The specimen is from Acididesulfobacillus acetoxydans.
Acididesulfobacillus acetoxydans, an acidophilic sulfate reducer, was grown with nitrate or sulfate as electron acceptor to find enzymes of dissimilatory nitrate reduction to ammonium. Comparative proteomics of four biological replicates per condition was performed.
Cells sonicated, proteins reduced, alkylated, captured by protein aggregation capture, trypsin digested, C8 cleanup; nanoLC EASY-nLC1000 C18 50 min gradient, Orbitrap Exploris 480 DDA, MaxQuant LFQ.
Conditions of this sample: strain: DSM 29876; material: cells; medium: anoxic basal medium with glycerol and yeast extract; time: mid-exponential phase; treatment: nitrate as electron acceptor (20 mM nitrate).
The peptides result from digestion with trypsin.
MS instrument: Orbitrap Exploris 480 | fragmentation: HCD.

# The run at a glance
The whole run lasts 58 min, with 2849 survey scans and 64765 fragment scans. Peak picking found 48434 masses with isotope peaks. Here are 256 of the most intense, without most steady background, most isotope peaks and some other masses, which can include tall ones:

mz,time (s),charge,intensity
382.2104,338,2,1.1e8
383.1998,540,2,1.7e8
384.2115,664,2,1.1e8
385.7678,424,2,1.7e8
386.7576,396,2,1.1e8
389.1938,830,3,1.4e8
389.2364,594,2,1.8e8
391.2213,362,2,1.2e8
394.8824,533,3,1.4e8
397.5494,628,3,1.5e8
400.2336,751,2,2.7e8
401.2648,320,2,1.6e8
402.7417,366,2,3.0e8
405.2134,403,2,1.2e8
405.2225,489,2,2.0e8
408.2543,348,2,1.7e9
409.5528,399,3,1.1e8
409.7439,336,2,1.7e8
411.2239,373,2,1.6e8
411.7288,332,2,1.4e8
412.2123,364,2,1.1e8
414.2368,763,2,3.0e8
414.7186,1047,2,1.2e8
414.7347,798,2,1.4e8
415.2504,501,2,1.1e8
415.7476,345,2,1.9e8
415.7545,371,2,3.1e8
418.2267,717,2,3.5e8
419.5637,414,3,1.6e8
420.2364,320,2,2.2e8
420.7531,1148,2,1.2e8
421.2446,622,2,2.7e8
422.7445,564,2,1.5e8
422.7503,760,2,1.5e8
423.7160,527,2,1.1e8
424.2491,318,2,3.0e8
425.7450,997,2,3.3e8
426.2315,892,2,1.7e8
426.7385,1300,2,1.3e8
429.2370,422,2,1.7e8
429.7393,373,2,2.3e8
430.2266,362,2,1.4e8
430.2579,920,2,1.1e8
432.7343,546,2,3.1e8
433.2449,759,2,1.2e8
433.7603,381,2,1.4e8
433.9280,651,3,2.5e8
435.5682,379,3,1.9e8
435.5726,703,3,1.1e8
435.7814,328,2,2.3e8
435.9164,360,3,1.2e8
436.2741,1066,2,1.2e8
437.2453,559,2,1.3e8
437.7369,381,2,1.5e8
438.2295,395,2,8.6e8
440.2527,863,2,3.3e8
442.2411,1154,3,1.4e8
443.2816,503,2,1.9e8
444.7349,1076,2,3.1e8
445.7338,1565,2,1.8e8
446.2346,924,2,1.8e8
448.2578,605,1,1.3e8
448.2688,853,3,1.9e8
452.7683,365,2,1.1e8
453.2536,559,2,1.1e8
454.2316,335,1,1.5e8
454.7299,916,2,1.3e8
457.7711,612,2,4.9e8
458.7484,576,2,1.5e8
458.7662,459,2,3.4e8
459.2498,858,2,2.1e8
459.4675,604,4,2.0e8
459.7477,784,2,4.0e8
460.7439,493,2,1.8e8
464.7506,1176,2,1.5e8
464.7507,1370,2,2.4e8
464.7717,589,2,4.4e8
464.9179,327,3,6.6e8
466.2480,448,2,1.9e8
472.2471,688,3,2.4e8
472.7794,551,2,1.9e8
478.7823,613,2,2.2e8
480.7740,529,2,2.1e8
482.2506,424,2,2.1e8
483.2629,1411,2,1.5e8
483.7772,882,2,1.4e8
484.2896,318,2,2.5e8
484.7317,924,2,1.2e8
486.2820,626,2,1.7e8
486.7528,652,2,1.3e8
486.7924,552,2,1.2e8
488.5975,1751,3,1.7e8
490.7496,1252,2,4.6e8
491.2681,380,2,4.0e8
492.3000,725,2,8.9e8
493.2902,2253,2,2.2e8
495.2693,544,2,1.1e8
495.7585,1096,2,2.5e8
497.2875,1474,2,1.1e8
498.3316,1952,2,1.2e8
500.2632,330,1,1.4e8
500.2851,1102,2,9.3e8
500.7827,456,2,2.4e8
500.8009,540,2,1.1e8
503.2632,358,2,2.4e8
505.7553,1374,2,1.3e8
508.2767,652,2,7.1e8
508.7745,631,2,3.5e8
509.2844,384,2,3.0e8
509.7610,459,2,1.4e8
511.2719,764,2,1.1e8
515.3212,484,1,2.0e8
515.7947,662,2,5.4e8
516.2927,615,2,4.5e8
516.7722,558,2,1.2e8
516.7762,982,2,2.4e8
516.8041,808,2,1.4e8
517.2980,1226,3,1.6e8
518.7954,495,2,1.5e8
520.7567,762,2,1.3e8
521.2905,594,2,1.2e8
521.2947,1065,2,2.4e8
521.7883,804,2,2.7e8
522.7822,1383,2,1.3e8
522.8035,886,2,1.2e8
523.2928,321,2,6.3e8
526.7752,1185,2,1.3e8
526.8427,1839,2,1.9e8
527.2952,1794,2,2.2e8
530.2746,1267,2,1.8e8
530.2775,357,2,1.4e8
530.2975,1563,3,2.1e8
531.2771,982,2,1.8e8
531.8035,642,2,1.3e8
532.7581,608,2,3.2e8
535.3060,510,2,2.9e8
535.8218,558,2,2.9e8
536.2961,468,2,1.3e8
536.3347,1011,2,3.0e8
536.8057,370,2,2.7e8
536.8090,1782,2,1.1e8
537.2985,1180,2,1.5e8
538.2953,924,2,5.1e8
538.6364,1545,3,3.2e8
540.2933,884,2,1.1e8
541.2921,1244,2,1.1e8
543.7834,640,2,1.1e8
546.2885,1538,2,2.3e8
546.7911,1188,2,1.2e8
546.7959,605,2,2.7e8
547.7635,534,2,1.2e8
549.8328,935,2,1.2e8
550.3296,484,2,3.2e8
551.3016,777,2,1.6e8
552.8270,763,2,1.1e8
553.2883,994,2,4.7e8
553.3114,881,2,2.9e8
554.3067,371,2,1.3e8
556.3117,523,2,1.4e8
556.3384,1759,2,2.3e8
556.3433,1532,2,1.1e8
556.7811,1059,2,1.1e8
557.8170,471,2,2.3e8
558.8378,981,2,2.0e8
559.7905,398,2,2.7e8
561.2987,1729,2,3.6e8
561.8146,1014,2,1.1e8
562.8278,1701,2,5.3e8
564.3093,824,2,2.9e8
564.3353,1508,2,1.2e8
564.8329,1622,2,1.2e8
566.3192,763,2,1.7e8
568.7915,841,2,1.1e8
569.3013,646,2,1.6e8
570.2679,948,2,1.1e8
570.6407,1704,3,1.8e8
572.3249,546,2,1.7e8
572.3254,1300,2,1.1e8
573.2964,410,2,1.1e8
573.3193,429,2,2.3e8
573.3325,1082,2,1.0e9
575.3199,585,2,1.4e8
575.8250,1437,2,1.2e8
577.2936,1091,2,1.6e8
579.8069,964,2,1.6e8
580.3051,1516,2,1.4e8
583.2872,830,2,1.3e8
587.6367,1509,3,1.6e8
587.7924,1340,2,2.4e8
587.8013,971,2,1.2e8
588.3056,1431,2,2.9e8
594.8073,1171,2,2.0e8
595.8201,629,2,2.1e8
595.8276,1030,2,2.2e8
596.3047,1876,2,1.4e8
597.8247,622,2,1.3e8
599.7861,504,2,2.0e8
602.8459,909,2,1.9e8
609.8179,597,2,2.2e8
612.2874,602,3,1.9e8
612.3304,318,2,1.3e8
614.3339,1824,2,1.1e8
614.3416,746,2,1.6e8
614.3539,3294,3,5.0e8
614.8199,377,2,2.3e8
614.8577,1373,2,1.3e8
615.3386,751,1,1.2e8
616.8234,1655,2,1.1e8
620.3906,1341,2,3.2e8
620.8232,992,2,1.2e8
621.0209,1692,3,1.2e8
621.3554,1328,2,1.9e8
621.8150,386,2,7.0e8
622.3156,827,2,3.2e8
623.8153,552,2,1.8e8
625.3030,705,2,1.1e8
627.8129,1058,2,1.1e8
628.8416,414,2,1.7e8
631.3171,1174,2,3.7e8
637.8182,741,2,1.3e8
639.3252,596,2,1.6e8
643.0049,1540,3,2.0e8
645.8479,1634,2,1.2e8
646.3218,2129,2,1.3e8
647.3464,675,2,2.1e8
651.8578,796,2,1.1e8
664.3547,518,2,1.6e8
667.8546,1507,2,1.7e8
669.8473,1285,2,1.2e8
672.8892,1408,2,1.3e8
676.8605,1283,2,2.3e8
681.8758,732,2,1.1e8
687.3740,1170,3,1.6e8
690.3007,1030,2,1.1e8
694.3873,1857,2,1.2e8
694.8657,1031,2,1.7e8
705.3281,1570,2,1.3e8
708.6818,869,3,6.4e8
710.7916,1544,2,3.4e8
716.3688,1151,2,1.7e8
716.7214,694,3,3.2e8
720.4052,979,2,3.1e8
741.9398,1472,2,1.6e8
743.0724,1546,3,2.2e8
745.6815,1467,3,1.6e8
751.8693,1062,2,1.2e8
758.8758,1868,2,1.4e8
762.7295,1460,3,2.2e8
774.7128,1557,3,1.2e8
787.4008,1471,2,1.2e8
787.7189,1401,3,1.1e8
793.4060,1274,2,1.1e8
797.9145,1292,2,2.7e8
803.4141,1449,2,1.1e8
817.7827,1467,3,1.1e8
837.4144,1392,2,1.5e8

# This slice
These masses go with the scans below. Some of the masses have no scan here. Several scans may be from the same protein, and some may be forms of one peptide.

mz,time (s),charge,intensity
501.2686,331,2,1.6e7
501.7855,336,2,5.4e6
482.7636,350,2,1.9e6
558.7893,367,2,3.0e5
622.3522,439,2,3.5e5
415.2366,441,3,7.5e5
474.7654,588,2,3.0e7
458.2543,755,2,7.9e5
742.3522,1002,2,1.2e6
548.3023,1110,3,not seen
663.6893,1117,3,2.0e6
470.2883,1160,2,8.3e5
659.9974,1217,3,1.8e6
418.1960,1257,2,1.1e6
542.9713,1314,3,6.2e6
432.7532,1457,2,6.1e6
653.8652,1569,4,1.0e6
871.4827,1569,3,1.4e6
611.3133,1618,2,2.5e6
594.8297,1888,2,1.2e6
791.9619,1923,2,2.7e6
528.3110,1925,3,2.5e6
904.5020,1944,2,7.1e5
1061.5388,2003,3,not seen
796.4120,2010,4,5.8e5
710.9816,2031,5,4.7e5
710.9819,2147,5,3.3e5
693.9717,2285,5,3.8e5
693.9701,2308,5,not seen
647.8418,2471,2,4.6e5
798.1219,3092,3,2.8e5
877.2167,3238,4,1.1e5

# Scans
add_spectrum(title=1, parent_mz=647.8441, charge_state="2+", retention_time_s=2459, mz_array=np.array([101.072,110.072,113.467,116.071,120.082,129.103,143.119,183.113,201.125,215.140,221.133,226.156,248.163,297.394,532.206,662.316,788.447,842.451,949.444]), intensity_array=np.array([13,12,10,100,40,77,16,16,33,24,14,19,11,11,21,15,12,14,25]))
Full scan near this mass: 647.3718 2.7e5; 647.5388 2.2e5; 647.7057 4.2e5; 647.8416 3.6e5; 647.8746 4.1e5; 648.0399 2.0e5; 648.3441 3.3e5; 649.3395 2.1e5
Assignments: 116.07 y1 +P | 215.14 y2 +V | 662.32 b5 | 532.21 b4-NH3 | 949.44 b8-H2O | 101.07 a1 | 120.08 imm(F)
Proposed peptides:
  QYQELGFTIVP | 0.90
From: Aldolase-type TIM barrel (DEACI_4105, A0A8S0WIE4)

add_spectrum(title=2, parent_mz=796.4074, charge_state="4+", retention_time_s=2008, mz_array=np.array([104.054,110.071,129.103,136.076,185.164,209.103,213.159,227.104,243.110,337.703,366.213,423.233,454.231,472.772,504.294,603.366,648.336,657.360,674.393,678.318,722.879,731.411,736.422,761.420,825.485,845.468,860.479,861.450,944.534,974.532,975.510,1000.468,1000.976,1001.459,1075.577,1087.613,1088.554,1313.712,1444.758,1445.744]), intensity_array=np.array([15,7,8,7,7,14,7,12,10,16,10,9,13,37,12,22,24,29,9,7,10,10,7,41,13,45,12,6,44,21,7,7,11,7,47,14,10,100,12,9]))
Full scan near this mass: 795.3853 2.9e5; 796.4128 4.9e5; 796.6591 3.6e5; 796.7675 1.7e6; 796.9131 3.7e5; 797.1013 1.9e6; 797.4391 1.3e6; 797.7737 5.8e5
Assignments: 678.32 y7 | 1000.47 y19²⁺ | 213.16 b2 +LV | 825.49 b7 | 129.10 y1-H2O | 504.29 b9-H2O²⁺ | 1088.55 b20-H2O²⁺ | 185.16 a2 | 104.05 imm(M) | 110.07 imm(H) | 136.08 imm(Y) | 1000.98 y19²⁺ iso1
Proposed peptides:
  LVLRDIDISSAAGWSPHDYPTPLMAGTGNK | 0.60
From: Aldolase-type TIM barrel (DEACI_4105, A0A8S0WIE4), if the peptide is right
Apparently also in the isolation window: HAPVVVAGNVMPELNVLSVESAR [z=3] - 209.10 b2 | 648.34 y6 | 761.42 y7 | 845.47 b9 | 860.48 y8 | 944.53 b10 | 974.53 y9 | 1075.58 b11 | 1087.61 y10 | 1313.71 y12

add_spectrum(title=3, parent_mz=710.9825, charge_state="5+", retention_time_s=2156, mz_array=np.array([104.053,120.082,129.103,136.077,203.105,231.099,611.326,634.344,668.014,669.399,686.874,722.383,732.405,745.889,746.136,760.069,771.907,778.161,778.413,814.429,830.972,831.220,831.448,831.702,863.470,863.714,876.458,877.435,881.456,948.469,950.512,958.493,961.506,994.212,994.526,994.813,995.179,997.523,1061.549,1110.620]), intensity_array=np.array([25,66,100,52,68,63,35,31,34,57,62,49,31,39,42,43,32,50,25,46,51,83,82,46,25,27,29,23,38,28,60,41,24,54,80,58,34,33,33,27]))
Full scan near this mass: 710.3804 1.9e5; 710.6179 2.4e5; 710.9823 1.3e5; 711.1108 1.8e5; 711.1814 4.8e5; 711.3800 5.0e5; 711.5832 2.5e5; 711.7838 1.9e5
Assignments: 881.46 y15²⁺ | 722.38 y18³⁺ +FQK | 760.07 y19³⁺ +L | 814.43 y20³⁺ +Y | 231.10 b2 +TE | 997.52 b9 | 1110.62 b10 +L | 831.45 b14²⁺ | 203.11 a2 | 120.08 imm(F) | 136.08 imm(Y)
Proposed peptides:
  TEVIKPEEALYLFQKTEDEEKAEELLKTAR | 0.60
From: Aldolase-type TIM barrel (DEACI_4105, A0A8S0WIE4), if the peptide is right

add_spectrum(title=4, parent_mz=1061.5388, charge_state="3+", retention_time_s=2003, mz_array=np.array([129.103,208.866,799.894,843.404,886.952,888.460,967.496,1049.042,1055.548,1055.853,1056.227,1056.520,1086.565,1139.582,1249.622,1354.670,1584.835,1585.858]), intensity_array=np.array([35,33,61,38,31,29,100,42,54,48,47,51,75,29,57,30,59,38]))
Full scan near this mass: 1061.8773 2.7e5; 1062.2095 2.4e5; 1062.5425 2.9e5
Assignments: 888.46 y9 | 1086.57 y11 +PT | 1249.62 y12 +Y | 799.89 y15²⁺ +PHD | 843.40 y16²⁺ +S | 1584.84 b15 | 967.50 b18²⁺ +PHD | 1049.04 b19²⁺ +Y | 129.10 y1-H2O | 1139.58 b21-NH3²⁺ | 1055.55 precursor-H2O³⁺ | 1055.85 precursor-NH3³⁺
Proposed peptides:
  LVLRDIDISSAAGWSPHDYPTPLMAGTGNK | 0.60
From: Aldolase-type TIM barrel (DEACI_4105, A0A8S0WIE4), if the peptide is right

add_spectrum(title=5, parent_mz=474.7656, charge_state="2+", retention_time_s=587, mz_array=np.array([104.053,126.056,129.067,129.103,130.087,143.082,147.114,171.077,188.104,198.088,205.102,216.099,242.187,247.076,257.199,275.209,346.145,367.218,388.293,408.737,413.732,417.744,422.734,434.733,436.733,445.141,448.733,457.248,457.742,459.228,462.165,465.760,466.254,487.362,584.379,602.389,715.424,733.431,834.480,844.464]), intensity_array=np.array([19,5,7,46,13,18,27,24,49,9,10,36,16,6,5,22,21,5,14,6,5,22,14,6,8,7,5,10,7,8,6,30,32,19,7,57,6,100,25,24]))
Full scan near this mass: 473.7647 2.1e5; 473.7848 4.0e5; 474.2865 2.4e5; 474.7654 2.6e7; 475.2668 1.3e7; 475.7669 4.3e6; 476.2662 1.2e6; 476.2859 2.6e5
Assignments: 147.11 y1 +K | 275.21 y2 +K | 388.29 y3 +L | 487.36 y4 +V | 602.39 y5 +D | 733.43 y6 +M | 367.22 y6²⁺ | 834.48 y7 +T | 417.74 y7²⁺ | 216.10 b2 +NT | 462.17 b4 +MD | 129.10 y1-H2O | 130.09 y1-NH3 | 257.20 y2-H2O | 584.38 y5-H2O | 715.42 y6-H2O | 408.74 y7-H2O²⁺ | 198.09 b2-H2O | 445.14 b4-NH3 | 188.10 a2 | 465.76 precursor-H2O²⁺ | 466.25 precursor-NH3²⁺ | 242.19 internal-LK | 247.08 internal-MD | 346.15 internal-MDV | 459.23 internal-MDVL | 104.05 imm(M)
Proposed peptides:
  NTMDVLKK | 0.99
From: Aldolase-type TIM barrel (DEACI_4105, A0A8S0WIE4)

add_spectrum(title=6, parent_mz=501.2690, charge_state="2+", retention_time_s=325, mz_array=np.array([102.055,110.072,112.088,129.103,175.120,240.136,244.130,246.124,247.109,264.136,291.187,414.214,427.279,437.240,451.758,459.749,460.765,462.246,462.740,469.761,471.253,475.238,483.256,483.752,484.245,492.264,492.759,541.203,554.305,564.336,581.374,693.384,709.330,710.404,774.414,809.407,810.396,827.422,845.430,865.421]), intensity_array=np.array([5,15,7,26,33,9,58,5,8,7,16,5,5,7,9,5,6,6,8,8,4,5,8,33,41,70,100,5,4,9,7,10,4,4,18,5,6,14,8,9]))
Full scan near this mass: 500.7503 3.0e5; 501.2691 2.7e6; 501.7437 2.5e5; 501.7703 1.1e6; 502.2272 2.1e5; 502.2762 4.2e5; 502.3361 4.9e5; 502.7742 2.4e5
Assignments: 175.12 y1 +R | 291.19 y4²⁺ +HLR | 710.40 y5 +E | 437.24 y6²⁺ +Y | 827.42 b6 | 414.21 b6²⁺ | 427.28 y3-NH3 | 564.34 y4-NH3 | 693.38 y5-NH3 | 541.20 b4-NH3 | 809.41 b6-H2O | 810.40 b6-NH3 | 264.14 a2 | 492.26 precursor-H2O²⁺ | 492.76 precursor-NH3²⁺ | 102.06 imm(E) | 110.07 imm(H) | 112.09 imm(R-NH3)
Proposed peptides:
  QYEHLRR | 0.98
From: Aldolase-type TIM barrel (DEACI_4105, A0A8S0WIE4)

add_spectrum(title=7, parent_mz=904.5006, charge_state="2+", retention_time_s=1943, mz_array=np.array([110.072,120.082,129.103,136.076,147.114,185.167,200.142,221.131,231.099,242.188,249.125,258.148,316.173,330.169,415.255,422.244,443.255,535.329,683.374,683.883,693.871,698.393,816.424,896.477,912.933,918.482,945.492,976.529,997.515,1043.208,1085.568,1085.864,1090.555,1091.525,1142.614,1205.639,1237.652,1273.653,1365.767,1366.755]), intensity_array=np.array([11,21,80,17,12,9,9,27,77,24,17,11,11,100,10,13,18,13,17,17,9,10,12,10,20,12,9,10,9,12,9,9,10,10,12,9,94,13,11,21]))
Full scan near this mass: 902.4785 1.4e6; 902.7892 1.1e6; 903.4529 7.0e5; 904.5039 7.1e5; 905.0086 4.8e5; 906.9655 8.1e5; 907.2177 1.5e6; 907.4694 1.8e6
Assignments: 147.11 y1 +K | 422.24 y3 +FQ | 535.33 y4 +L | 698.39 y5 +Y | 1237.65 y10 | 1365.77 y11 +K | 683.37 y11²⁺ | 231.10 b2 +TE | 330.17 b3 +V | 443.26 b4 +I | 997.52 b9 | 1273.65 b11 +LY | 693.87 b12²⁺ +L | 129.10 y1-H2O | 258.15 y2-NH3 | 415.26 a4 | 242.19 internal-IK | 120.08 imm(F) | 136.08 imm(Y)
Proposed peptides:
  TEVIKPEEALYLFQK | 0.99
From: Aldolase-type TIM barrel (DEACI_4105, A0A8S0WIE4)

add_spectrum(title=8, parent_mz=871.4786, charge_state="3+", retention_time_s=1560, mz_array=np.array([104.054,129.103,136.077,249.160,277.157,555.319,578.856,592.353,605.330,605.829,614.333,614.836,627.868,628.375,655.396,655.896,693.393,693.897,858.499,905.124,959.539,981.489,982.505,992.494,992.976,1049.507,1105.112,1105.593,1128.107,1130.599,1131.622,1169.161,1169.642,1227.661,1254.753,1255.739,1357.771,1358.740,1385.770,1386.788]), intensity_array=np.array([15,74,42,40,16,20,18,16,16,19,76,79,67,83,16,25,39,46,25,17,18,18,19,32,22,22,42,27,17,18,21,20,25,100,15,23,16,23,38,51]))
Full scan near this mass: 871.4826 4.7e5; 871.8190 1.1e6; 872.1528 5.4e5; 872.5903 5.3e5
Assignments: 858.50 y8 | 959.54 y9 +T | 1130.60 y11 +GN | 1227.66 y12 +P | 614.33 y12²⁺ | 277.16 b2 +YL | 592.35 b11²⁺ | 1254.75 b12 +A | 627.87 b12²⁺ | 1385.77 b13 +M | 693.39 b13²⁺ | 129.10 y1-H2O | 605.33 y12-H2O²⁺ | 605.83 y12-NH3²⁺ | 249.16 a2 | 104.05 imm(M) | 136.08 imm(Y) | 614.84 y12²⁺ iso1 | 628.38 b12²⁺ iso1 | 693.90 b13²⁺ iso1
Proposed peptides:
  YLKGQGRPLAVAMPGNTAEVAEIVK | 0.90
From: CO dehydrogenase flavoprotein-like, FAD-binding, subdomain 2 (DEACI_0106, A0A8S0VVH4)

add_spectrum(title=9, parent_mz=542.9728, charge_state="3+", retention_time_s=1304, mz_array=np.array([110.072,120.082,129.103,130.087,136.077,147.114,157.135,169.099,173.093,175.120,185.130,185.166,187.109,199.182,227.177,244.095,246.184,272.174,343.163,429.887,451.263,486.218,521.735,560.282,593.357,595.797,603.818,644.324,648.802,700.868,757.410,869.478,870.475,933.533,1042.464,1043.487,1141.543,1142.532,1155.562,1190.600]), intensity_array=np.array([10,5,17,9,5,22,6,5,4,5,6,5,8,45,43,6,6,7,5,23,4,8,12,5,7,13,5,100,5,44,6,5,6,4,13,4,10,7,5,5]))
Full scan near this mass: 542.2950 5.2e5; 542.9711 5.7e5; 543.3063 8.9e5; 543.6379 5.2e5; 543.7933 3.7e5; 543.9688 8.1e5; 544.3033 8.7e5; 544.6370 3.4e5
Assignments: 147.11 y1 +K | 246.18 y2 +V | 560.28 y10²⁺ | 1190.60 y11 +A | 595.80 y11²⁺ | 644.32 y12²⁺ +P | 429.89 y12³⁺ | 700.87 y13²⁺ +L | 757.41 y14²⁺ +L | 227.18 b2 +LL | 129.10 y1-H2O | 130.09 y1-NH3 | 199.18 a2 | 169.10 internal-PA
Proposed peptides:
  LLLPAAGEREEMAVK | 0.99
From: CO dehydrogenase flavoprotein-like, FAD-binding, subdomain 2 (DEACI_0106, A0A8S0VVH4)

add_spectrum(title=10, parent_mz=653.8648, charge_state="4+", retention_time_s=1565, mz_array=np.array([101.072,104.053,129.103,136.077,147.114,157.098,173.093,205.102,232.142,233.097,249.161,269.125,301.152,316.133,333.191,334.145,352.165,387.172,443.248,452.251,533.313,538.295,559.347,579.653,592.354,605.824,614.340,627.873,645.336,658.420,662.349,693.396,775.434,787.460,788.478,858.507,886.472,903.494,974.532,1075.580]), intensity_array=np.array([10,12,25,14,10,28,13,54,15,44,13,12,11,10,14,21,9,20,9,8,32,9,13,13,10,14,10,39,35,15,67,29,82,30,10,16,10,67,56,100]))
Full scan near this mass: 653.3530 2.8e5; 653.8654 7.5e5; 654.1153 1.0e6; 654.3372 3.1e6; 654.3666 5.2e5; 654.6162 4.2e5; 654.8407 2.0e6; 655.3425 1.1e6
The same neutral mass as scan 8, in a different charge state and at about the same time. Recurring here: scan 8's b11²⁺, b12²⁺, b13²⁺, y8 and y12²⁺.
Assignments: 147.11 y1 +K | 559.35 y5 | 658.42 y6 +V | 787.46 y7 +E | 858.51 y8 +A | 614.34 y12²⁺ | 592.35 b11²⁺ | 627.87 b12²⁺ +A | 693.40 b13²⁺ +M | 129.10 y1-H2O | 605.82 y12-NH3²⁺ | 974.53 y19-H2O²⁺ | 249.16 a2 | 269.13 internal-PGN | 101.07 imm(Q) | 104.05 imm(M) | 136.08 imm(Y)
Proposed peptides:
  YLKGQGRPLAVAMPGNTAEVAEIVK | 0.90
From: CO dehydrogenase flavoprotein-like, FAD-binding, subdomain 2 (DEACI_0106, A0A8S0VVH4)
Apparently also in the isolation window: TMTAQLESLTGR [z=2] - 232.14 y2 | 233.10 b2 | 333.19 y3 | 334.15 b3 | 662.35 y6 | 775.43 y7 | 903.49 y8 | 1075.58 y10

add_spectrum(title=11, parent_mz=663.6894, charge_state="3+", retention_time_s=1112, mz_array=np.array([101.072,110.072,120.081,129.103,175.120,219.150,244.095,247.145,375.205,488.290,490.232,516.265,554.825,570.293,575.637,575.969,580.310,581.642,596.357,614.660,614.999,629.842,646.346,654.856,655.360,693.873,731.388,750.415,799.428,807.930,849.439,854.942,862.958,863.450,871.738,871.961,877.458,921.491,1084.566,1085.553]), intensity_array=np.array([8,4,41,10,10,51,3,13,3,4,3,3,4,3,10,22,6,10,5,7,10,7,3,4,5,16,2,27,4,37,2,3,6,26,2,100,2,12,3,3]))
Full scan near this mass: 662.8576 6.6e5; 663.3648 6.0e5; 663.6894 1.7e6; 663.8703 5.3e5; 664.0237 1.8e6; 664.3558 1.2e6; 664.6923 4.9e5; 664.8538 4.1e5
Assignments: 175.12 y1 +R | 488.29 y4 +ALE | 516.27 y8²⁺ | 580.31 y9²⁺ +K | 629.84 y10²⁺ +V | 693.87 y11²⁺ +Q | 750.42 y12²⁺ +L | 807.93 y13²⁺ +D | 871.96 y14²⁺ +Q | 581.64 y14³⁺ | 921.49 y15²⁺ +V | 247.15 b2 +FV | 375.21 b3 +Q | 490.23 b4 +D | 862.96 y14-H2O²⁺ | 863.45 y14-NH3²⁺ | 219.15 a2 | 244.10 internal-QD | 101.07 imm(Q) | 120.08 imm(F)
Proposed peptides:
  FVQDLQVKEREEALER | 0.99
From: Nitrate reductase delta subunit (DEACI_1357, A0A8S0WMQ1)

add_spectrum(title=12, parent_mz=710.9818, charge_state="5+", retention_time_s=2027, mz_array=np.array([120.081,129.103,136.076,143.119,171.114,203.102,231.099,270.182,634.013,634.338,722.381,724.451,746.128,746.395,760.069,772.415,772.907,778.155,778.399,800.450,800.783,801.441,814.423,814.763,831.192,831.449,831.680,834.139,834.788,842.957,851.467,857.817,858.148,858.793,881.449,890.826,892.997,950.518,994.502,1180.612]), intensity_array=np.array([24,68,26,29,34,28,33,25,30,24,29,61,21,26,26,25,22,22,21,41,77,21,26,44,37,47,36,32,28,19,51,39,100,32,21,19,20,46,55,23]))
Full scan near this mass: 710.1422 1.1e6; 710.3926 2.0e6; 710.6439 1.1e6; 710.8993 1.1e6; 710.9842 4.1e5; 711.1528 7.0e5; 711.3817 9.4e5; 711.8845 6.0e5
Assignments: 881.45 y15²⁺ | 722.38 y18³⁺ +FQK | 760.07 y19³⁺ +L | 814.42 y20³⁺ +Y | 231.10 b2 +TE | 831.45 b14²⁺ | 203.10 a2 | 120.08 imm(F) | 136.08 imm(Y) | 814.76 y20³⁺ iso1
Proposed peptides:
  TEVIKPEEALYLFQKTEDEEKAEELLKTAR | 0.60
From: Aldolase-type TIM barrel (DEACI_4105, A0A8S0WIE4), if the peptide is right

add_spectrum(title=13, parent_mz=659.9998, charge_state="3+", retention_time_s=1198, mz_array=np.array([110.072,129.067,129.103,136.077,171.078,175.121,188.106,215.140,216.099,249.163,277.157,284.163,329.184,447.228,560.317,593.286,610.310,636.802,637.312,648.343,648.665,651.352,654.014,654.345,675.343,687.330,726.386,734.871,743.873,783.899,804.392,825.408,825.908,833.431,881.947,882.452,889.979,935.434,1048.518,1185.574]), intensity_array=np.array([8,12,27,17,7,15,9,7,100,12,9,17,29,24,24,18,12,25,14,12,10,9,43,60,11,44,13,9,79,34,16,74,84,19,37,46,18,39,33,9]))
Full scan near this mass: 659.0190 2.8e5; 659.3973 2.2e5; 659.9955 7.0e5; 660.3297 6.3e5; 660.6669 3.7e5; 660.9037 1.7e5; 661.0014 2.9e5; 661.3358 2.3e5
Assignments: 175.12 y1 +R | 560.32 y4 +KQE | 675.34 y5 +D | 804.39 y6 +E | 935.43 y7 +M | 1048.52 y8 +L | 1185.57 y9 +H | 593.29 y9²⁺ | 636.80 y10²⁺ +S | 687.33 y11²⁺ +T | 743.87 y12²⁺ +L | 825.41 y13²⁺ +Y | 881.95 y14²⁺ +L | 216.10 b2 +TN | 329.18 b3 +L | 734.87 y12-H2O²⁺ | 188.11 a2 | 215.14 internal-LT | 249.16 internal-LY-CO | 277.16 internal-LY | 110.07 imm(H) | 136.08 imm(Y) | 825.91 y13²⁺ iso1 | 882.45 y14²⁺ iso1
Proposed peptides:
  TNLYLTSHLMEDKQER | 0.99
From: Nitrate reductase delta subunit (DEACI_1357, A0A8S0WMQ1)

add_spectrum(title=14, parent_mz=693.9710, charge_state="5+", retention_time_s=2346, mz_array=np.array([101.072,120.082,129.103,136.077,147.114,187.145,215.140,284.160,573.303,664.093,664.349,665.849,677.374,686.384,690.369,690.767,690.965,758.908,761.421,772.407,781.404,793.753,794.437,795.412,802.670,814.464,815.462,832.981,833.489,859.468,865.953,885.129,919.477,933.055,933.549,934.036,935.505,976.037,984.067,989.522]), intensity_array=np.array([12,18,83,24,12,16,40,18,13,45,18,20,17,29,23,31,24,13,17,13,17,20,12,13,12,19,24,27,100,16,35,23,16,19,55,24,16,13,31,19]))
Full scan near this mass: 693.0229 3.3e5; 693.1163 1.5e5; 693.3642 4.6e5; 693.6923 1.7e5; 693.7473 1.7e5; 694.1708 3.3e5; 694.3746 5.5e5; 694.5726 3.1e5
Assignments: 147.11 y1 +K | 187.15 y3²⁺ +LL | 781.40 y13²⁺ | 573.30 b5 | 686.38 b6 +I | 677.37 b12²⁺ | 758.91 b13²⁺ +Y | 129.10 y1-H2O | 772.41 y13-H2O²⁺ | 690.37 precursor-H2O⁵⁺ | 101.07 imm(Q) | 120.08 imm(F) | 136.08 imm(Y)
Proposed peptides:
  SRTEVIKPEEALYLFQKTEDEEKAEELLK | 0.90
From: Aldolase-type TIM barrel (DEACI_4105, A0A8S0WIE4)

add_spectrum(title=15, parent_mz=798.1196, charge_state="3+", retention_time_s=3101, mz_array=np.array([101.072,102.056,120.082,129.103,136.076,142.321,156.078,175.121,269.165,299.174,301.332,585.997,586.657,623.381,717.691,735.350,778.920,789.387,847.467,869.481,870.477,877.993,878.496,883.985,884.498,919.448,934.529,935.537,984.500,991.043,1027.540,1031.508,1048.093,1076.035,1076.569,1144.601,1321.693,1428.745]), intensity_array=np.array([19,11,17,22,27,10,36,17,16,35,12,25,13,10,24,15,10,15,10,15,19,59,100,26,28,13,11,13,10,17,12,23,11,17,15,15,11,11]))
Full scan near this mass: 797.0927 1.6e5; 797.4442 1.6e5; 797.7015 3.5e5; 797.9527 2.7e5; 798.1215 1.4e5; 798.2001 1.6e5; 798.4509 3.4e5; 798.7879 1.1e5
Assignments: 156.08 y1 +H | 269.17 y2 +I | 789.39 y6 | 1031.51 y8 +LE | 1144.60 y9 +I | 1428.75 y12 +GVQ | 778.92 y13²⁺ +K | 883.99 y15²⁺ +PL | 991.04 y17²⁺ +DV | 299.17 b3 +IGQ | 101.07 imm(Q) | 102.06 imm(E) | 136.08 imm(Y)
Proposed peptides:
  IGQIDVPLKGVQILEDYLEIH | 0.90
From: DNA-directed DNA polymerase (DEACI_2081, A0A8S0WNM9)

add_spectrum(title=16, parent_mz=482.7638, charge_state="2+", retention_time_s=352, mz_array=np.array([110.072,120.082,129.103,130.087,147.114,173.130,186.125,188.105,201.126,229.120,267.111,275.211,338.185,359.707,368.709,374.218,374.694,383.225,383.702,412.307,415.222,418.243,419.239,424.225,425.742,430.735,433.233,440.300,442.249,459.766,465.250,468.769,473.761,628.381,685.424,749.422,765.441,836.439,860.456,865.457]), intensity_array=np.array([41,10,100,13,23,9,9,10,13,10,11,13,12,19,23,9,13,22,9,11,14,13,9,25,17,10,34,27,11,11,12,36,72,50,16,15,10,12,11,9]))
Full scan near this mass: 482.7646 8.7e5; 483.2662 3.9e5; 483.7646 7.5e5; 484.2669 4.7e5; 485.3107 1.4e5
Compared with scan 5, the neutral mass is about 16.00 Da heavier. Shared peaks include that scan's y1 and y2. Shifted by that mass, divided by the ion's charge: that scan's y6 to 749.42, y7²⁺ to 425.74.
Assignments: 147.11 y1 +K | 275.21 y2 +K | 749.42 y6 | 425.74 y7²⁺ +T | 129.10 y1-H2O | 130.09 y1-NH3 | 685.42 y6-CH4SO | 188.11 a2 | 473.76 precursor-H2O²⁺
Proposed peptides:
  NTM[+15.9949]DVLKK | 0.99
From: Aldolase-type TIM barrel (DEACI_4105, A0A8S0WIE4)

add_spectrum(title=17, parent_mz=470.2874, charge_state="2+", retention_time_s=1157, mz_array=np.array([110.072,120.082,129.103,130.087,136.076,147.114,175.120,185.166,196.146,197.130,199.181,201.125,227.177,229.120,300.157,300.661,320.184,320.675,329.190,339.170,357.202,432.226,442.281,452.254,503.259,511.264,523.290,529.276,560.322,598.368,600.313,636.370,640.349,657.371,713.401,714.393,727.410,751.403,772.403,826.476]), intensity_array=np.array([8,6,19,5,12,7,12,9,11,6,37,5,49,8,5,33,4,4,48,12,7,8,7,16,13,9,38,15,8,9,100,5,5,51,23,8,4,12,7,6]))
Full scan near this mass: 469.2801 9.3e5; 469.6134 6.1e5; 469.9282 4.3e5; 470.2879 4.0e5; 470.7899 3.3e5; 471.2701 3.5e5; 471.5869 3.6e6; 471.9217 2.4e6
Relative to scan 9, the neutral mass is about 687.34 Da lighter. The peaks in common include scan 9's b2. Moved by the same mass, divided by the ion's charge: that scan's y11 to 503.26 (y5 here), y12²⁺ to 300.66 (y6²⁺ here), y13²⁺ to 357.20 (y7²⁺ here).
Assignments: 175.12 y1 +R | 432.23 y4 +AGE | 503.26 y5 +A | 600.31 y6 +P | 300.66 y6²⁺ | 713.40 y7 +L | 357.20 y7²⁺ | 826.48 y8 +L | 227.18 b2 +LL | 199.18 a2
Proposed peptides:
  LLLPAAGER | 0.99
From: CO dehydrogenase flavoprotein-like, FAD-binding, subdomain 2 (DEACI_0106, A0A8S0VVH4)

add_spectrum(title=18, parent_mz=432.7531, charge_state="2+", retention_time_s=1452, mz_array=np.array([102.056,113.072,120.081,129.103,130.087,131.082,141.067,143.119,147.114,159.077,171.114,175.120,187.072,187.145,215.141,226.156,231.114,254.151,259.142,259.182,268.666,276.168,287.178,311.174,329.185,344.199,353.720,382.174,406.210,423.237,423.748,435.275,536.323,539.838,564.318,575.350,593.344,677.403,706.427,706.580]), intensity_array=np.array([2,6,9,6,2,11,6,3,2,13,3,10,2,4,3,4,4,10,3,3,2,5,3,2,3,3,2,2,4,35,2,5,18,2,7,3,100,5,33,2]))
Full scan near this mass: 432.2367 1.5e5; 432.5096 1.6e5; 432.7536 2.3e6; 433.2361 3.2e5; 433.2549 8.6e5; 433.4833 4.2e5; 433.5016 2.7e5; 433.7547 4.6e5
Assignments: 175.12 y1 +R | 276.17 y2 +T | 423.24 y3 +F | 536.32 y4 +I | 268.67 y4²⁺ | 593.34 y5 +G | 706.43 y6 +L | 353.72 y6²⁺ | 159.08 b2 +GT | 329.19 b4 +LG | 259.14 y2-NH3 | 406.21 y3-NH3 | 141.07 b2-H2O | 254.15 b3-H2O | 311.17 b4-H2O | 131.08 a2 | 423.75 precursor-H2O²⁺ | 143.12 internal-LG-CO | 171.11 internal-LG | 187.15 internal-TL-CO | 215.14 internal-TL | 120.08 imm(F)
Proposed peptides:
  GTLGIFTR | 0.99
From: CO dehydrogenase flavoprotein-like, FAD-binding, subdomain 2 (DEACI_0106, A0A8S0VVH4)

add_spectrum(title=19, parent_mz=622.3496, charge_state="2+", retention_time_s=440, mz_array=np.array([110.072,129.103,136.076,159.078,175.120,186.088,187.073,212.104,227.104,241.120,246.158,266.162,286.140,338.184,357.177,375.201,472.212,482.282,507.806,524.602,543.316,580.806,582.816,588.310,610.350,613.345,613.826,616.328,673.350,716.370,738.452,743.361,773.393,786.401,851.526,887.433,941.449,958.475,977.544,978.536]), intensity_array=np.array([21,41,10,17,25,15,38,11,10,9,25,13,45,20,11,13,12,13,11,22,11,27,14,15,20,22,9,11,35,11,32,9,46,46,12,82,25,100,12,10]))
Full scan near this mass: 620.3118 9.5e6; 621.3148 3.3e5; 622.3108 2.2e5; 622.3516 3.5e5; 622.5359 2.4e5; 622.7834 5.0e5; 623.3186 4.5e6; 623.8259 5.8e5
Assignments: 175.12 y1 +R | 482.28 y4 +HGI | 610.35 y5 +Q | 738.45 y6 +K | 851.53 y7 +I | 507.81 y8²⁺ +Y | 543.32 y9²⁺ +A | 159.08 b2 +GT | 212.10 b3-H2O | 613.35 precursor-H2O²⁺ | 613.83 precursor-NH3²⁺ | 110.07 imm(H) | 136.08 imm(Y)
Proposed peptides:
  GTAYIKQHGIR | 0.99
From: Aldolase-type TIM barrel (DEACI_4105, A0A8S0WIE4)

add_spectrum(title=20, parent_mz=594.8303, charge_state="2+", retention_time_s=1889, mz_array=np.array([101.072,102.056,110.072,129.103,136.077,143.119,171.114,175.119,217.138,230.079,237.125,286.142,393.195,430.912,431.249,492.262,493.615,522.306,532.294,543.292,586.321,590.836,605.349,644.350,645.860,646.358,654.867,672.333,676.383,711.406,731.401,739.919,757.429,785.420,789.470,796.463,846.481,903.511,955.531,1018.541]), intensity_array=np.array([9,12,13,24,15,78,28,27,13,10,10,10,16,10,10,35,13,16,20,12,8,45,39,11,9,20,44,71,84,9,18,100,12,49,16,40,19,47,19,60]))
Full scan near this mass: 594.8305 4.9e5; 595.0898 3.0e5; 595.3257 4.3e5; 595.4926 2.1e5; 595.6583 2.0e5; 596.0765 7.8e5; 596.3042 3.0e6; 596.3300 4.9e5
Assignments: 175.12 y1 +R | 393.20 y3 +MS | 492.26 y4 +V | 605.35 y5 +L | 676.38 y6 +A | 789.47 y7 +L | 846.48 y8 +G | 903.51 y9 +G | 1018.54 y10 +D | 171.11 b2 +GL | 286.14 b3 +D | 796.46 b9 | 143.12 a2 | 586.32 precursor-NH3²⁺ | 230.08 internal-DGG
Proposed peptides:
  GLDGGLALVMSR | 0.99
From: CO dehydrogenase flavoprotein-like, FAD-binding, subdomain 2 (DEACI_0106, A0A8S0VVH4)
Apparently also in the isolation window: VRDTAELLGIQHLLERPPYR [z=4] - 532.29 y4 | 543.29 b5 | 672.33 b6 | 785.42 b7 | 955.53 b9

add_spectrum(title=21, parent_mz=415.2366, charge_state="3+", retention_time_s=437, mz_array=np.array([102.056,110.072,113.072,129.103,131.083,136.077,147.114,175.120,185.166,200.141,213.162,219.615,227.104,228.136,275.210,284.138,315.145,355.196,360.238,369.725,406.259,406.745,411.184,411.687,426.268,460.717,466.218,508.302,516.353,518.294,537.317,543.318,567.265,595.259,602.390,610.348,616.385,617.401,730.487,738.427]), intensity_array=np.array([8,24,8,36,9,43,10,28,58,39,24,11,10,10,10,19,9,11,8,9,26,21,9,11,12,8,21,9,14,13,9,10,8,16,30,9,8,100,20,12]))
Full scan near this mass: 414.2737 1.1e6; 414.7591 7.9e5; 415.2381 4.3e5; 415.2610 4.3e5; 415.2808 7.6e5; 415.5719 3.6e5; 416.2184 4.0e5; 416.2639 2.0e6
Same neutral mass as scan 19, at another charge and at about the same time. The peaks in common include that scan's y1, y5 and y9²⁺.
Assignments: 175.12 y1 +R | 610.35 y5 | 369.73 y6²⁺ +K | 426.27 y7²⁺ +I | 543.32 y9²⁺ +AY | 131.08 a2 | 110.07 imm(H) | 136.08 imm(Y)
Proposed peptides:
  GTAYIKQHGIR | 0.99
From: Aldolase-type TIM barrel (DEACI_4105, A0A8S0WIE4)

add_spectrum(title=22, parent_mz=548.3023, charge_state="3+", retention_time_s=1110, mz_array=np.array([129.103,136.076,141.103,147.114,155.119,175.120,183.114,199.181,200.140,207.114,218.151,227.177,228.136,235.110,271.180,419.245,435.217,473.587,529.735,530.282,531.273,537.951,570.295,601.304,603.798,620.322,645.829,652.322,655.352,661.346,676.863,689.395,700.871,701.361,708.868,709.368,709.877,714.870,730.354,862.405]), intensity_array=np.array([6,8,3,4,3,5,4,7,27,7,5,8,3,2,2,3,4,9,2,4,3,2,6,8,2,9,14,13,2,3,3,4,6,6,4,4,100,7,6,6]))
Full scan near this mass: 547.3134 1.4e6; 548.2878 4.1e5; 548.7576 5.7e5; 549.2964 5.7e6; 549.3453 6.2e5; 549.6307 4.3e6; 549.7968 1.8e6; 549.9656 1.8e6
Against scan 9, this peptide measures about 15.99 Da heavier. Shared peaks include scan 9's b2 and y1. Moved by the same mass, divided by the ion's charge: that scan's y11²⁺ to 603.80, y12²⁺ to 652.32, y12³⁺ to 435.22, y13²⁺ to 708.87.
Assignments: 147.11 y1 +K | 603.80 y11²⁺ | 652.32 y12²⁺ +P | 435.22 y12³⁺ | 708.87 y13²⁺ +L | 227.18 b2 +LL | 129.10 y1-H2O | 620.32 y12-CH4SO²⁺ | 676.86 y13-CH4SO²⁺ | 199.18 a2 | 709.37 y13²⁺ iso1
Proposed peptides:
  LLLPAAGEREEM[+15.9949]AVK | 0.90
From: CO dehydrogenase flavoprotein-like, FAD-binding, subdomain 2 (DEACI_0106, A0A8S0VVH4)

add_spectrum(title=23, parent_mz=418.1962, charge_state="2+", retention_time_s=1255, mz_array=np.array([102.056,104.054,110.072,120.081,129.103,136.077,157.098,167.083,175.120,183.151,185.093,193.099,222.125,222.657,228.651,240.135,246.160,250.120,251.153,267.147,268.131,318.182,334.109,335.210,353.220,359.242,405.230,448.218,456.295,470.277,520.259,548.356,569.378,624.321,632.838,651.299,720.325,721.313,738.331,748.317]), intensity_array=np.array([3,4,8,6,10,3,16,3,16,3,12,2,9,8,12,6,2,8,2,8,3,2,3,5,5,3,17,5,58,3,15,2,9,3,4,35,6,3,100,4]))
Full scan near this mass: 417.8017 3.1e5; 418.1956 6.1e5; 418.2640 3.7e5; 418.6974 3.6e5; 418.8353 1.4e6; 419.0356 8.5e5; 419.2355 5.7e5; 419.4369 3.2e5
Assignments: 175.12 y1 +R | 405.23 y3 +MV | 520.26 y4 +D | 651.30 y5 +M | 738.33 y6 +S | 185.09 b2 +PS | 720.33 y6-H2O | 167.08 b2-H2O | 157.10 a2 | 334.11 internal-SMD | 104.05 imm(M)
Proposed peptides:
  PSMDMVR | 0.99
From: Glutamate-1-semialdehyde 2,1-aminomutase (hemL, A0A8S0Y379)

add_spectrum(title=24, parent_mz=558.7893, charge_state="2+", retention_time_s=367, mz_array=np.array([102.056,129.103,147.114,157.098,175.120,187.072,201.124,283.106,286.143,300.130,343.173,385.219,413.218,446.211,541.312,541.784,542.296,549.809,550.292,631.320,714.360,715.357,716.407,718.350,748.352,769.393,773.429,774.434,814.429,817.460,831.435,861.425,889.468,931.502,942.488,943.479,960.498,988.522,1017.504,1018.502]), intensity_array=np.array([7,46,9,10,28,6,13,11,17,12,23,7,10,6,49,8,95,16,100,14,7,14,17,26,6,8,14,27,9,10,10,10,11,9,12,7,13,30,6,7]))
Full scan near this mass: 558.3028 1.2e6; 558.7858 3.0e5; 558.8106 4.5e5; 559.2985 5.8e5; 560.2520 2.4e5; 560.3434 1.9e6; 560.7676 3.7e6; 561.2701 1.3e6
Assignments: 147.11 y1 +K | 631.32 y6 | 718.35 y7 +S | 831.44 y8 +L | 1017.50 y10 +GE | 157.10 b2 +VG | 286.14 b3 +E | 385.22 y3-H2O | 129.10 a2 | 102.06 imm(E) | 1018.50 y10 iso1
Proposed peptides:
  VGELSGGNQQK | 0.99
From: ABC transporter (DEACI_2056, A0A8S0X561)
Apparently also in the isolation window: RADGISNVQR [z=2] - 175.12 y1 | 343.17 b3 | 714.36 b7 | 716.41 y6 | 773.43 y7

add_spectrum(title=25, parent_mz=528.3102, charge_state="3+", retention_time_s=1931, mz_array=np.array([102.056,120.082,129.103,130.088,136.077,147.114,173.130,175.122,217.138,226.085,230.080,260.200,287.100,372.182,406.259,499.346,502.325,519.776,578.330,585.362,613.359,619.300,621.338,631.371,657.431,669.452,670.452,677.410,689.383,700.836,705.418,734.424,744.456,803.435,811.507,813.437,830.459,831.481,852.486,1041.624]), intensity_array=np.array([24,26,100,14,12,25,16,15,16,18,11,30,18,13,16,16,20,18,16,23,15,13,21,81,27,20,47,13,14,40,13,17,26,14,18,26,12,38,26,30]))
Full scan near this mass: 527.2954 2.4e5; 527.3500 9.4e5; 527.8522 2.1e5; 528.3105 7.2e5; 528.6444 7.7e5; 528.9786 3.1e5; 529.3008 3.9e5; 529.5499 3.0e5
Assignments: 147.11 y1 +K | 260.20 y2 +L | 502.33 y4 +EI | 631.37 y5 +E | 744.46 y6 +I | 831.48 y7 +S | 1041.62 y9 +PL | 585.36 y10²⁺ +K | 129.10 y1-H2O | 130.09 y1-NH3 | 613.36 y5-H2O | 226.09 b2-H2O | 621.34 b6-H2O | 734.42 b7-H2O | 102.06 a1
Proposed peptides:
  ENGLKPLSIEEILK | 0.99
From: Aldolase-type TIM barrel (DEACI_4105, A0A8S0WIE4)

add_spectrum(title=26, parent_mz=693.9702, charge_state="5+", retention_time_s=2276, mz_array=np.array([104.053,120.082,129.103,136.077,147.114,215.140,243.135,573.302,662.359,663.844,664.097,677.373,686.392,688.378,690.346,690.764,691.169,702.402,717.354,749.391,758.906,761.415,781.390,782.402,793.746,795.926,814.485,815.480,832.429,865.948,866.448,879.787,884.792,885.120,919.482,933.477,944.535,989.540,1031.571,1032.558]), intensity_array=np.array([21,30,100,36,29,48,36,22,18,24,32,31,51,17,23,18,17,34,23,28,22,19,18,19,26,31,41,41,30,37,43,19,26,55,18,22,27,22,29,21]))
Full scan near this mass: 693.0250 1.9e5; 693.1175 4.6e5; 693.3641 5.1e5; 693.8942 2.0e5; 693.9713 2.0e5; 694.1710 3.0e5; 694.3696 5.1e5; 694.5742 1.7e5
The same precursor as scan 14. Shared peaks include scan 14's b5, b6, b12²⁺, b13²⁺, y1 and y13²⁺.
Assignments: 147.11 y1 +K | 702.40 y6 | 717.35 y12²⁺ | 781.39 y13²⁺ +K | 884.79 y22³⁺ | 573.30 b5 | 686.39 b6 +I | 814.49 b7 +K | 677.37 b12²⁺ | 758.91 b13²⁺ +Y | 129.10 y1-H2O | 120.08 imm(F) | 136.08 imm(Y) | 885.12 y22³⁺ iso1
Proposed peptides:
  SRTEVIKPEEALYLFQKTEDEEKAEELLK | 0.90
From: Aldolase-type TIM barrel (DEACI_4105, A0A8S0WIE4)

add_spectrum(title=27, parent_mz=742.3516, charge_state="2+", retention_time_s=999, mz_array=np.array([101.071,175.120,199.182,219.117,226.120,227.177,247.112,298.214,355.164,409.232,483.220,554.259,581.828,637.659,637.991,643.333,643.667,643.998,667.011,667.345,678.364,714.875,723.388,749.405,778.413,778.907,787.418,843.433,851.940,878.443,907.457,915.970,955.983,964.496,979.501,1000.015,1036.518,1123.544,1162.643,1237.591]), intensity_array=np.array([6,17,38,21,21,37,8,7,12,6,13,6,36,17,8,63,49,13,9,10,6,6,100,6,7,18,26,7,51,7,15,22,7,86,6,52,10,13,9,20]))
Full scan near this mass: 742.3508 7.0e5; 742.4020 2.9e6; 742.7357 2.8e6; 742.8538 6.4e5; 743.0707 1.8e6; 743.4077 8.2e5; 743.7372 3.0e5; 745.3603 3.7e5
Assignments: 175.12 y1 +R | 678.36 y6 | 749.41 y7 +A | 878.44 y8 +E | 979.50 y9 +T | 1036.52 y10 +G | 1123.54 y11 +S | 1237.59 y12 +N | 247.11 b2 +M[+15.9949]V | 219.12 a2
Proposed peptides:
  M[+15.9949]VNSGTEATMSALR | 0.90
From: Glutamate-1-semialdehyde 2,1-aminomutase (hemL, A0A8S0Y379)

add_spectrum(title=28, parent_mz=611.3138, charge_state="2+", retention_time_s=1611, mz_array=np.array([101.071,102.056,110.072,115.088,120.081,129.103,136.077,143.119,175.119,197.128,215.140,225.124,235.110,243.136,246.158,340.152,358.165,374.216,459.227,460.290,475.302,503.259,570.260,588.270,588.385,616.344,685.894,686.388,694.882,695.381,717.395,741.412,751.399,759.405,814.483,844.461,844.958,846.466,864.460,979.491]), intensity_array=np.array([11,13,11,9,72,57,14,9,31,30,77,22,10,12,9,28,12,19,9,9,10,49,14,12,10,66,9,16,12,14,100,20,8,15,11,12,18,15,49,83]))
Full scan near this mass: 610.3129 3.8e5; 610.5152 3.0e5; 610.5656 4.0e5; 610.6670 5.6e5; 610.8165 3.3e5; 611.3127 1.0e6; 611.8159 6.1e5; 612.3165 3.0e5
Assignments: 175.12 y1 +R | 246.16 y2 +A | 374.22 y3 +Q | 503.26 y4 +E | 616.34 y5 +L | 717.40 y6 +T | 864.46 y7 +F | 979.49 y8 +D | 243.14 b2 +EL | 358.17 b3 +D | 225.12 b2-H2O | 340.15 b3-H2O | 588.27 b5-H2O | 102.06 a1 | 215.14 a2 | 101.07 imm(Q) | 120.08 imm(F)
Proposed peptides:
  ELDFTLEQAR | 0.99
From: Glutamate-1-semialdehyde 2,1-aminomutase (hemL, A0A8S0Y379)

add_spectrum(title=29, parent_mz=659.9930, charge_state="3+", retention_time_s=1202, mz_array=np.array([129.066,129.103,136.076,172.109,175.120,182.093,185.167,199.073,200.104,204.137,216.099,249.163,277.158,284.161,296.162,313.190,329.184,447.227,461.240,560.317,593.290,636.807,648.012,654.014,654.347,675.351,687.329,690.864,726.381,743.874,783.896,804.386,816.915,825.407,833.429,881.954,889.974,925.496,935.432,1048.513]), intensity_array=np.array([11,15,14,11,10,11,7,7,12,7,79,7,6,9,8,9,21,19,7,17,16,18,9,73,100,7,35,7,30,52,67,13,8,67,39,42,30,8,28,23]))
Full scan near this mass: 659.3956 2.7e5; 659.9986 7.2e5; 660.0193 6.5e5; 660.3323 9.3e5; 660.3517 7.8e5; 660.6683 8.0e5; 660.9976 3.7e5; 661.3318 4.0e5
The same precursor as scan 13 and at about the same time. Recurring here: scan 13's y7, y8, y9²⁺, y10²⁺, y11²⁺, y12²⁺, y13²⁺ and y14²⁺.
Assignments: 175.12 y1 +R | 560.32 y4 +KQE | 675.35 y5 +D | 804.39 y6 +E | 935.43 y7 +M | 1048.51 y8 +L | 593.29 y9²⁺ +H | 636.81 y10²⁺ +S | 687.33 y11²⁺ +T | 743.87 y12²⁺ +L | 825.41 y13²⁺ +Y | 881.95 y14²⁺ +L | 216.10 b2 +TN | 329.18 b3 +L | 199.07 b2-NH3 | 249.16 internal-LY-CO | 277.16 internal-LY | 136.08 imm(Y)
Proposed peptides:
  TNLYLTSHLMEDKQER | 0.90
From: Nitrate reductase delta subunit (DEACI_1357, A0A8S0WMQ1)

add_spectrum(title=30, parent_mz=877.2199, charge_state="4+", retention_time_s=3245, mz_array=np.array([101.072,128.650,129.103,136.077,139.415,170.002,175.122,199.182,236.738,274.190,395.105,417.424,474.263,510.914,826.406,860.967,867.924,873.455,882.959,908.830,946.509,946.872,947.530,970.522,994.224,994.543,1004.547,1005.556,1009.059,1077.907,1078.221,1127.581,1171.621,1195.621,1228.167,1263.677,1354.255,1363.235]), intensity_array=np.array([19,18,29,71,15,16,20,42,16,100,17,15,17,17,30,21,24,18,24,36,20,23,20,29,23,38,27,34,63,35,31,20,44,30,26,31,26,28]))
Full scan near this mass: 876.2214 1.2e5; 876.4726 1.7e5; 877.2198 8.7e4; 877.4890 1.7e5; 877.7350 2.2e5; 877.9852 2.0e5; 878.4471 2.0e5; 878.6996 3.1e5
Assignments: none made
Proposed peptides: unassigned

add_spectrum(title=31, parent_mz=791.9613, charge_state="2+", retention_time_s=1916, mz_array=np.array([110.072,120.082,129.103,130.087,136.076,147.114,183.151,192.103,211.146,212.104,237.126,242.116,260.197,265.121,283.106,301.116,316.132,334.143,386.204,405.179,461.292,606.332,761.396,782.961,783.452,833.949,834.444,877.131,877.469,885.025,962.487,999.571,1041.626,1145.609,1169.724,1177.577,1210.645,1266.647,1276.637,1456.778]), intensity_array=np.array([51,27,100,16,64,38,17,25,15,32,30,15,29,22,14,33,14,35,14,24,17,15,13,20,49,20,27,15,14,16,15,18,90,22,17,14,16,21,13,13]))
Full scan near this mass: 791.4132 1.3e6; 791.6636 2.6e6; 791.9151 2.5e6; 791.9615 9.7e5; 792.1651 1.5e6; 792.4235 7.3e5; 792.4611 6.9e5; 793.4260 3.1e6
Same neutral mass as scan 25, at another charge and at about the same time. The peaks in common include that scan's y1, y2 and y9.
Assignments: 147.11 y1 +K | 260.20 y2 +L | 1041.63 y9 | 1169.72 y10 +K | 301.12 b3 +ENG | 1210.65 b11 | 129.10 y1-H2O | 130.09 y1-NH3 | 283.11 b3-H2O | 782.96 precursor-H2O²⁺ | 783.45 precursor-NH3²⁺
Proposed peptides:
  ENGLKPLSIEEILK | 0.90
From: Aldolase-type TIM barrel (DEACI_4105, A0A8S0WIE4)

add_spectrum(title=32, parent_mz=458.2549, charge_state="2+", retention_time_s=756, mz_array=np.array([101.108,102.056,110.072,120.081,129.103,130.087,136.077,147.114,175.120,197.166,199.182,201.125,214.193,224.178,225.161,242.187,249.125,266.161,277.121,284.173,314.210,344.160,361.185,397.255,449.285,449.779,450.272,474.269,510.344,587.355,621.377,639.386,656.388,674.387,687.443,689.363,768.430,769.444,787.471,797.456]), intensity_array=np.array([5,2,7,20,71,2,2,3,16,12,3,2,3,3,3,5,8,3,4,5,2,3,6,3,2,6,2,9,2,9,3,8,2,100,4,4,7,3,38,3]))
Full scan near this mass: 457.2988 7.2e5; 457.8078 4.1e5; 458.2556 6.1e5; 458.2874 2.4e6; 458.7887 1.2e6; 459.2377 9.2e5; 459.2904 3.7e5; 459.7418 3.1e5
Assignments: 147.11 y1 +K | 284.17 y2 +H | 397.26 y3 +L | 510.34 y4 +I | 639.39 y5 +E | 768.43 y6 +E | 277.12 b2 +FE | 129.10 y1-H2O | 130.09 y1-NH3 | 266.16 y2-H2O | 621.38 y5-H2O | 249.13 a2 | 101.11 imm(K) | 102.06 imm(E) | 110.07 imm(H) | 120.08 imm(F)
Proposed peptides:
  FEEILHK | 0.99
From: Aldolase-type TIM barrel (DEACI_4105, A0A8S0WIE4)
Apparently also in the isolation window: KISLIADR [z=2] - 175.12 y1 | 242.19 b2 | 361.19 y3 | 474.27 y4 | 587.36 y5 | 674.39 y6 | 787.47 y7

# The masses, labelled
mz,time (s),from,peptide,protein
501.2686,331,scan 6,QYEHLRR,Aldolase-type TIM barrel (A0A8S0WIE4)
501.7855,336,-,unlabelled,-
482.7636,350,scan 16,NTM[+15.9949]DVLKK,Aldolase-type TIM barrel (A0A8S0WIE4)
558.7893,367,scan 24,VGELSGGNQQK,ABC transporter (A0A8S0X561)
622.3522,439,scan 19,GTAYIKQHGIR,Aldolase-type TIM barrel (A0A8S0WIE4)
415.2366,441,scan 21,GTAYIKQHGIR,Aldolase-type TIM barrel (A0A8S0WIE4)
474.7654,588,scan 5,NTMDVLKK,Aldolase-type TIM barrel (A0A8S0WIE4)
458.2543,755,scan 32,FEEILHK,Aldolase-type TIM barrel (A0A8S0WIE4)
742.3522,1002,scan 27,M[+15.9949]VNSGTEATMSALR,hemL
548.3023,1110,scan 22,LLLPAAGEREEM[+15.9949]AVK,"CO dehydrogenase flavoprotein-like, FAD-binding, subdomain 2 (A0A8S0VVH4)"
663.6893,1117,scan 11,FVQDLQVKEREEALER,Nitrate reductase delta subunit (A0A8S0WMQ1)
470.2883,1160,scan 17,LLLPAAGER,"CO dehydrogenase flavoprotein-like, FAD-binding, subdomain 2 (A0A8S0VVH4)"
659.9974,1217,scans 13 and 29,TNLYLTSHLMEDKQER,Nitrate reductase delta subunit (A0A8S0WMQ1)
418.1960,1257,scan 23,PSMDMVR,hemL
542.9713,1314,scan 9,LLLPAAGEREEMAVK,"CO dehydrogenase flavoprotein-like, FAD-binding, subdomain 2 (A0A8S0VVH4)"
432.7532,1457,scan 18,GTLGIFTR,"CO dehydrogenase flavoprotein-like, FAD-binding, subdomain 2 (A0A8S0VVH4)"
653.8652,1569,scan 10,YLKGQGRPLAVAMPGNTAEVAEIVK,"CO dehydrogenase flavoprotein-like, FAD-binding, subdomain 2 (A0A8S0VVH4)"
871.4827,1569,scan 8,YLKGQGRPLAVAMPGNTAEVAEIVK,"CO dehydrogenase flavoprotein-like, FAD-binding, subdomain 2 (A0A8S0VVH4)"
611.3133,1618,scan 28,ELDFTLEQAR,hemL
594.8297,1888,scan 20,GLDGGLALVMSR,"CO dehydrogenase flavoprotein-like, FAD-binding, subdomain 2 (A0A8S0VVH4)"
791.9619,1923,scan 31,ENGLKPLSIEEILK,Aldolase-type TIM barrel (A0A8S0WIE4)
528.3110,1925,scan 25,ENGLKPLSIEEILK,Aldolase-type TIM barrel (A0A8S0WIE4)
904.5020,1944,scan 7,TEVIKPEEALYLFQK,Aldolase-type TIM barrel (A0A8S0WIE4)
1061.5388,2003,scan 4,LVLRDIDISSAAGWSPHDYPTPLMAGTGNK (uncertain),"Aldolase-type TIM barrel (A0A8S0WIE4), if the peptide is right"
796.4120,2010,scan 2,LVLRDIDISSAAGWSPHDYPTPLMAGTGNK (uncertain),"Aldolase-type TIM barrel (A0A8S0WIE4), if the peptide is right"
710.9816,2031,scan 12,TEVIKPEEALYLFQKTEDEEKAEELLKTAR (uncertain),"Aldolase-type TIM barrel (A0A8S0WIE4), if the peptide is right"
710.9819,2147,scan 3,TEVIKPEEALYLFQKTEDEEKAEELLKTAR (uncertain),"Aldolase-type TIM barrel (A0A8S0WIE4), if the peptide is right"
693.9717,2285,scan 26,SRTEVIKPEEALYLFQKTEDEEKAEELLK,Aldolase-type TIM barrel (A0A8S0WIE4)
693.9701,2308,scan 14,SRTEVIKPEEALYLFQKTEDEEKAEELLK,Aldolase-type TIM barrel (A0A8S0WIE4)
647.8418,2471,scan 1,QYQELGFTIVP,Aldolase-type TIM barrel (A0A8S0WIE4)
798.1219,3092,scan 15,IGQIDVPLKGVQILEDYLEIH,DNA-directed DNA polymerase (A0A8S0WNM9)
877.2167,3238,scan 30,unlabelled,-

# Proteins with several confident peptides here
- Scans 1, 5, 6, 7, 14, 16, 19, 21, 25, 26, 31 and 32: 8 peptides of Aldolase-type TIM barrel (DEACI_4105, A0A8S0WIE4). These scans cover residues 4-39, 79-103, 226-232 and 326-344 of its 344 residues. Scans 2, 3, 4 and 12 may belong here too.
- Scans 8, 9, 10, 17, 18, 20 and 22: 5 peptides of CO dehydrogenase flavoprotein-like, FAD-binding, subdomain 2 (DEACI_0106, A0A8S0VVH4). These scans cover residues 28-52, 72-83, 191-198 and 362-376 of its 433 residues.
- Scans 11, 13 and 29: 2 peptides of Nitrate reductase delta subunit (DEACI_1357, A0A8S0WMQ1). These scans cover residues 48-63 and 74-89 of its 169 residues.
- Scans 23, 27 and 28: 3 peptides of Glutamate-1-semialdehyde 2,1-aminomutase (hemL, A0A8S0Y379). These scans cover residues 108-128 and 414-423 of its 430 residues.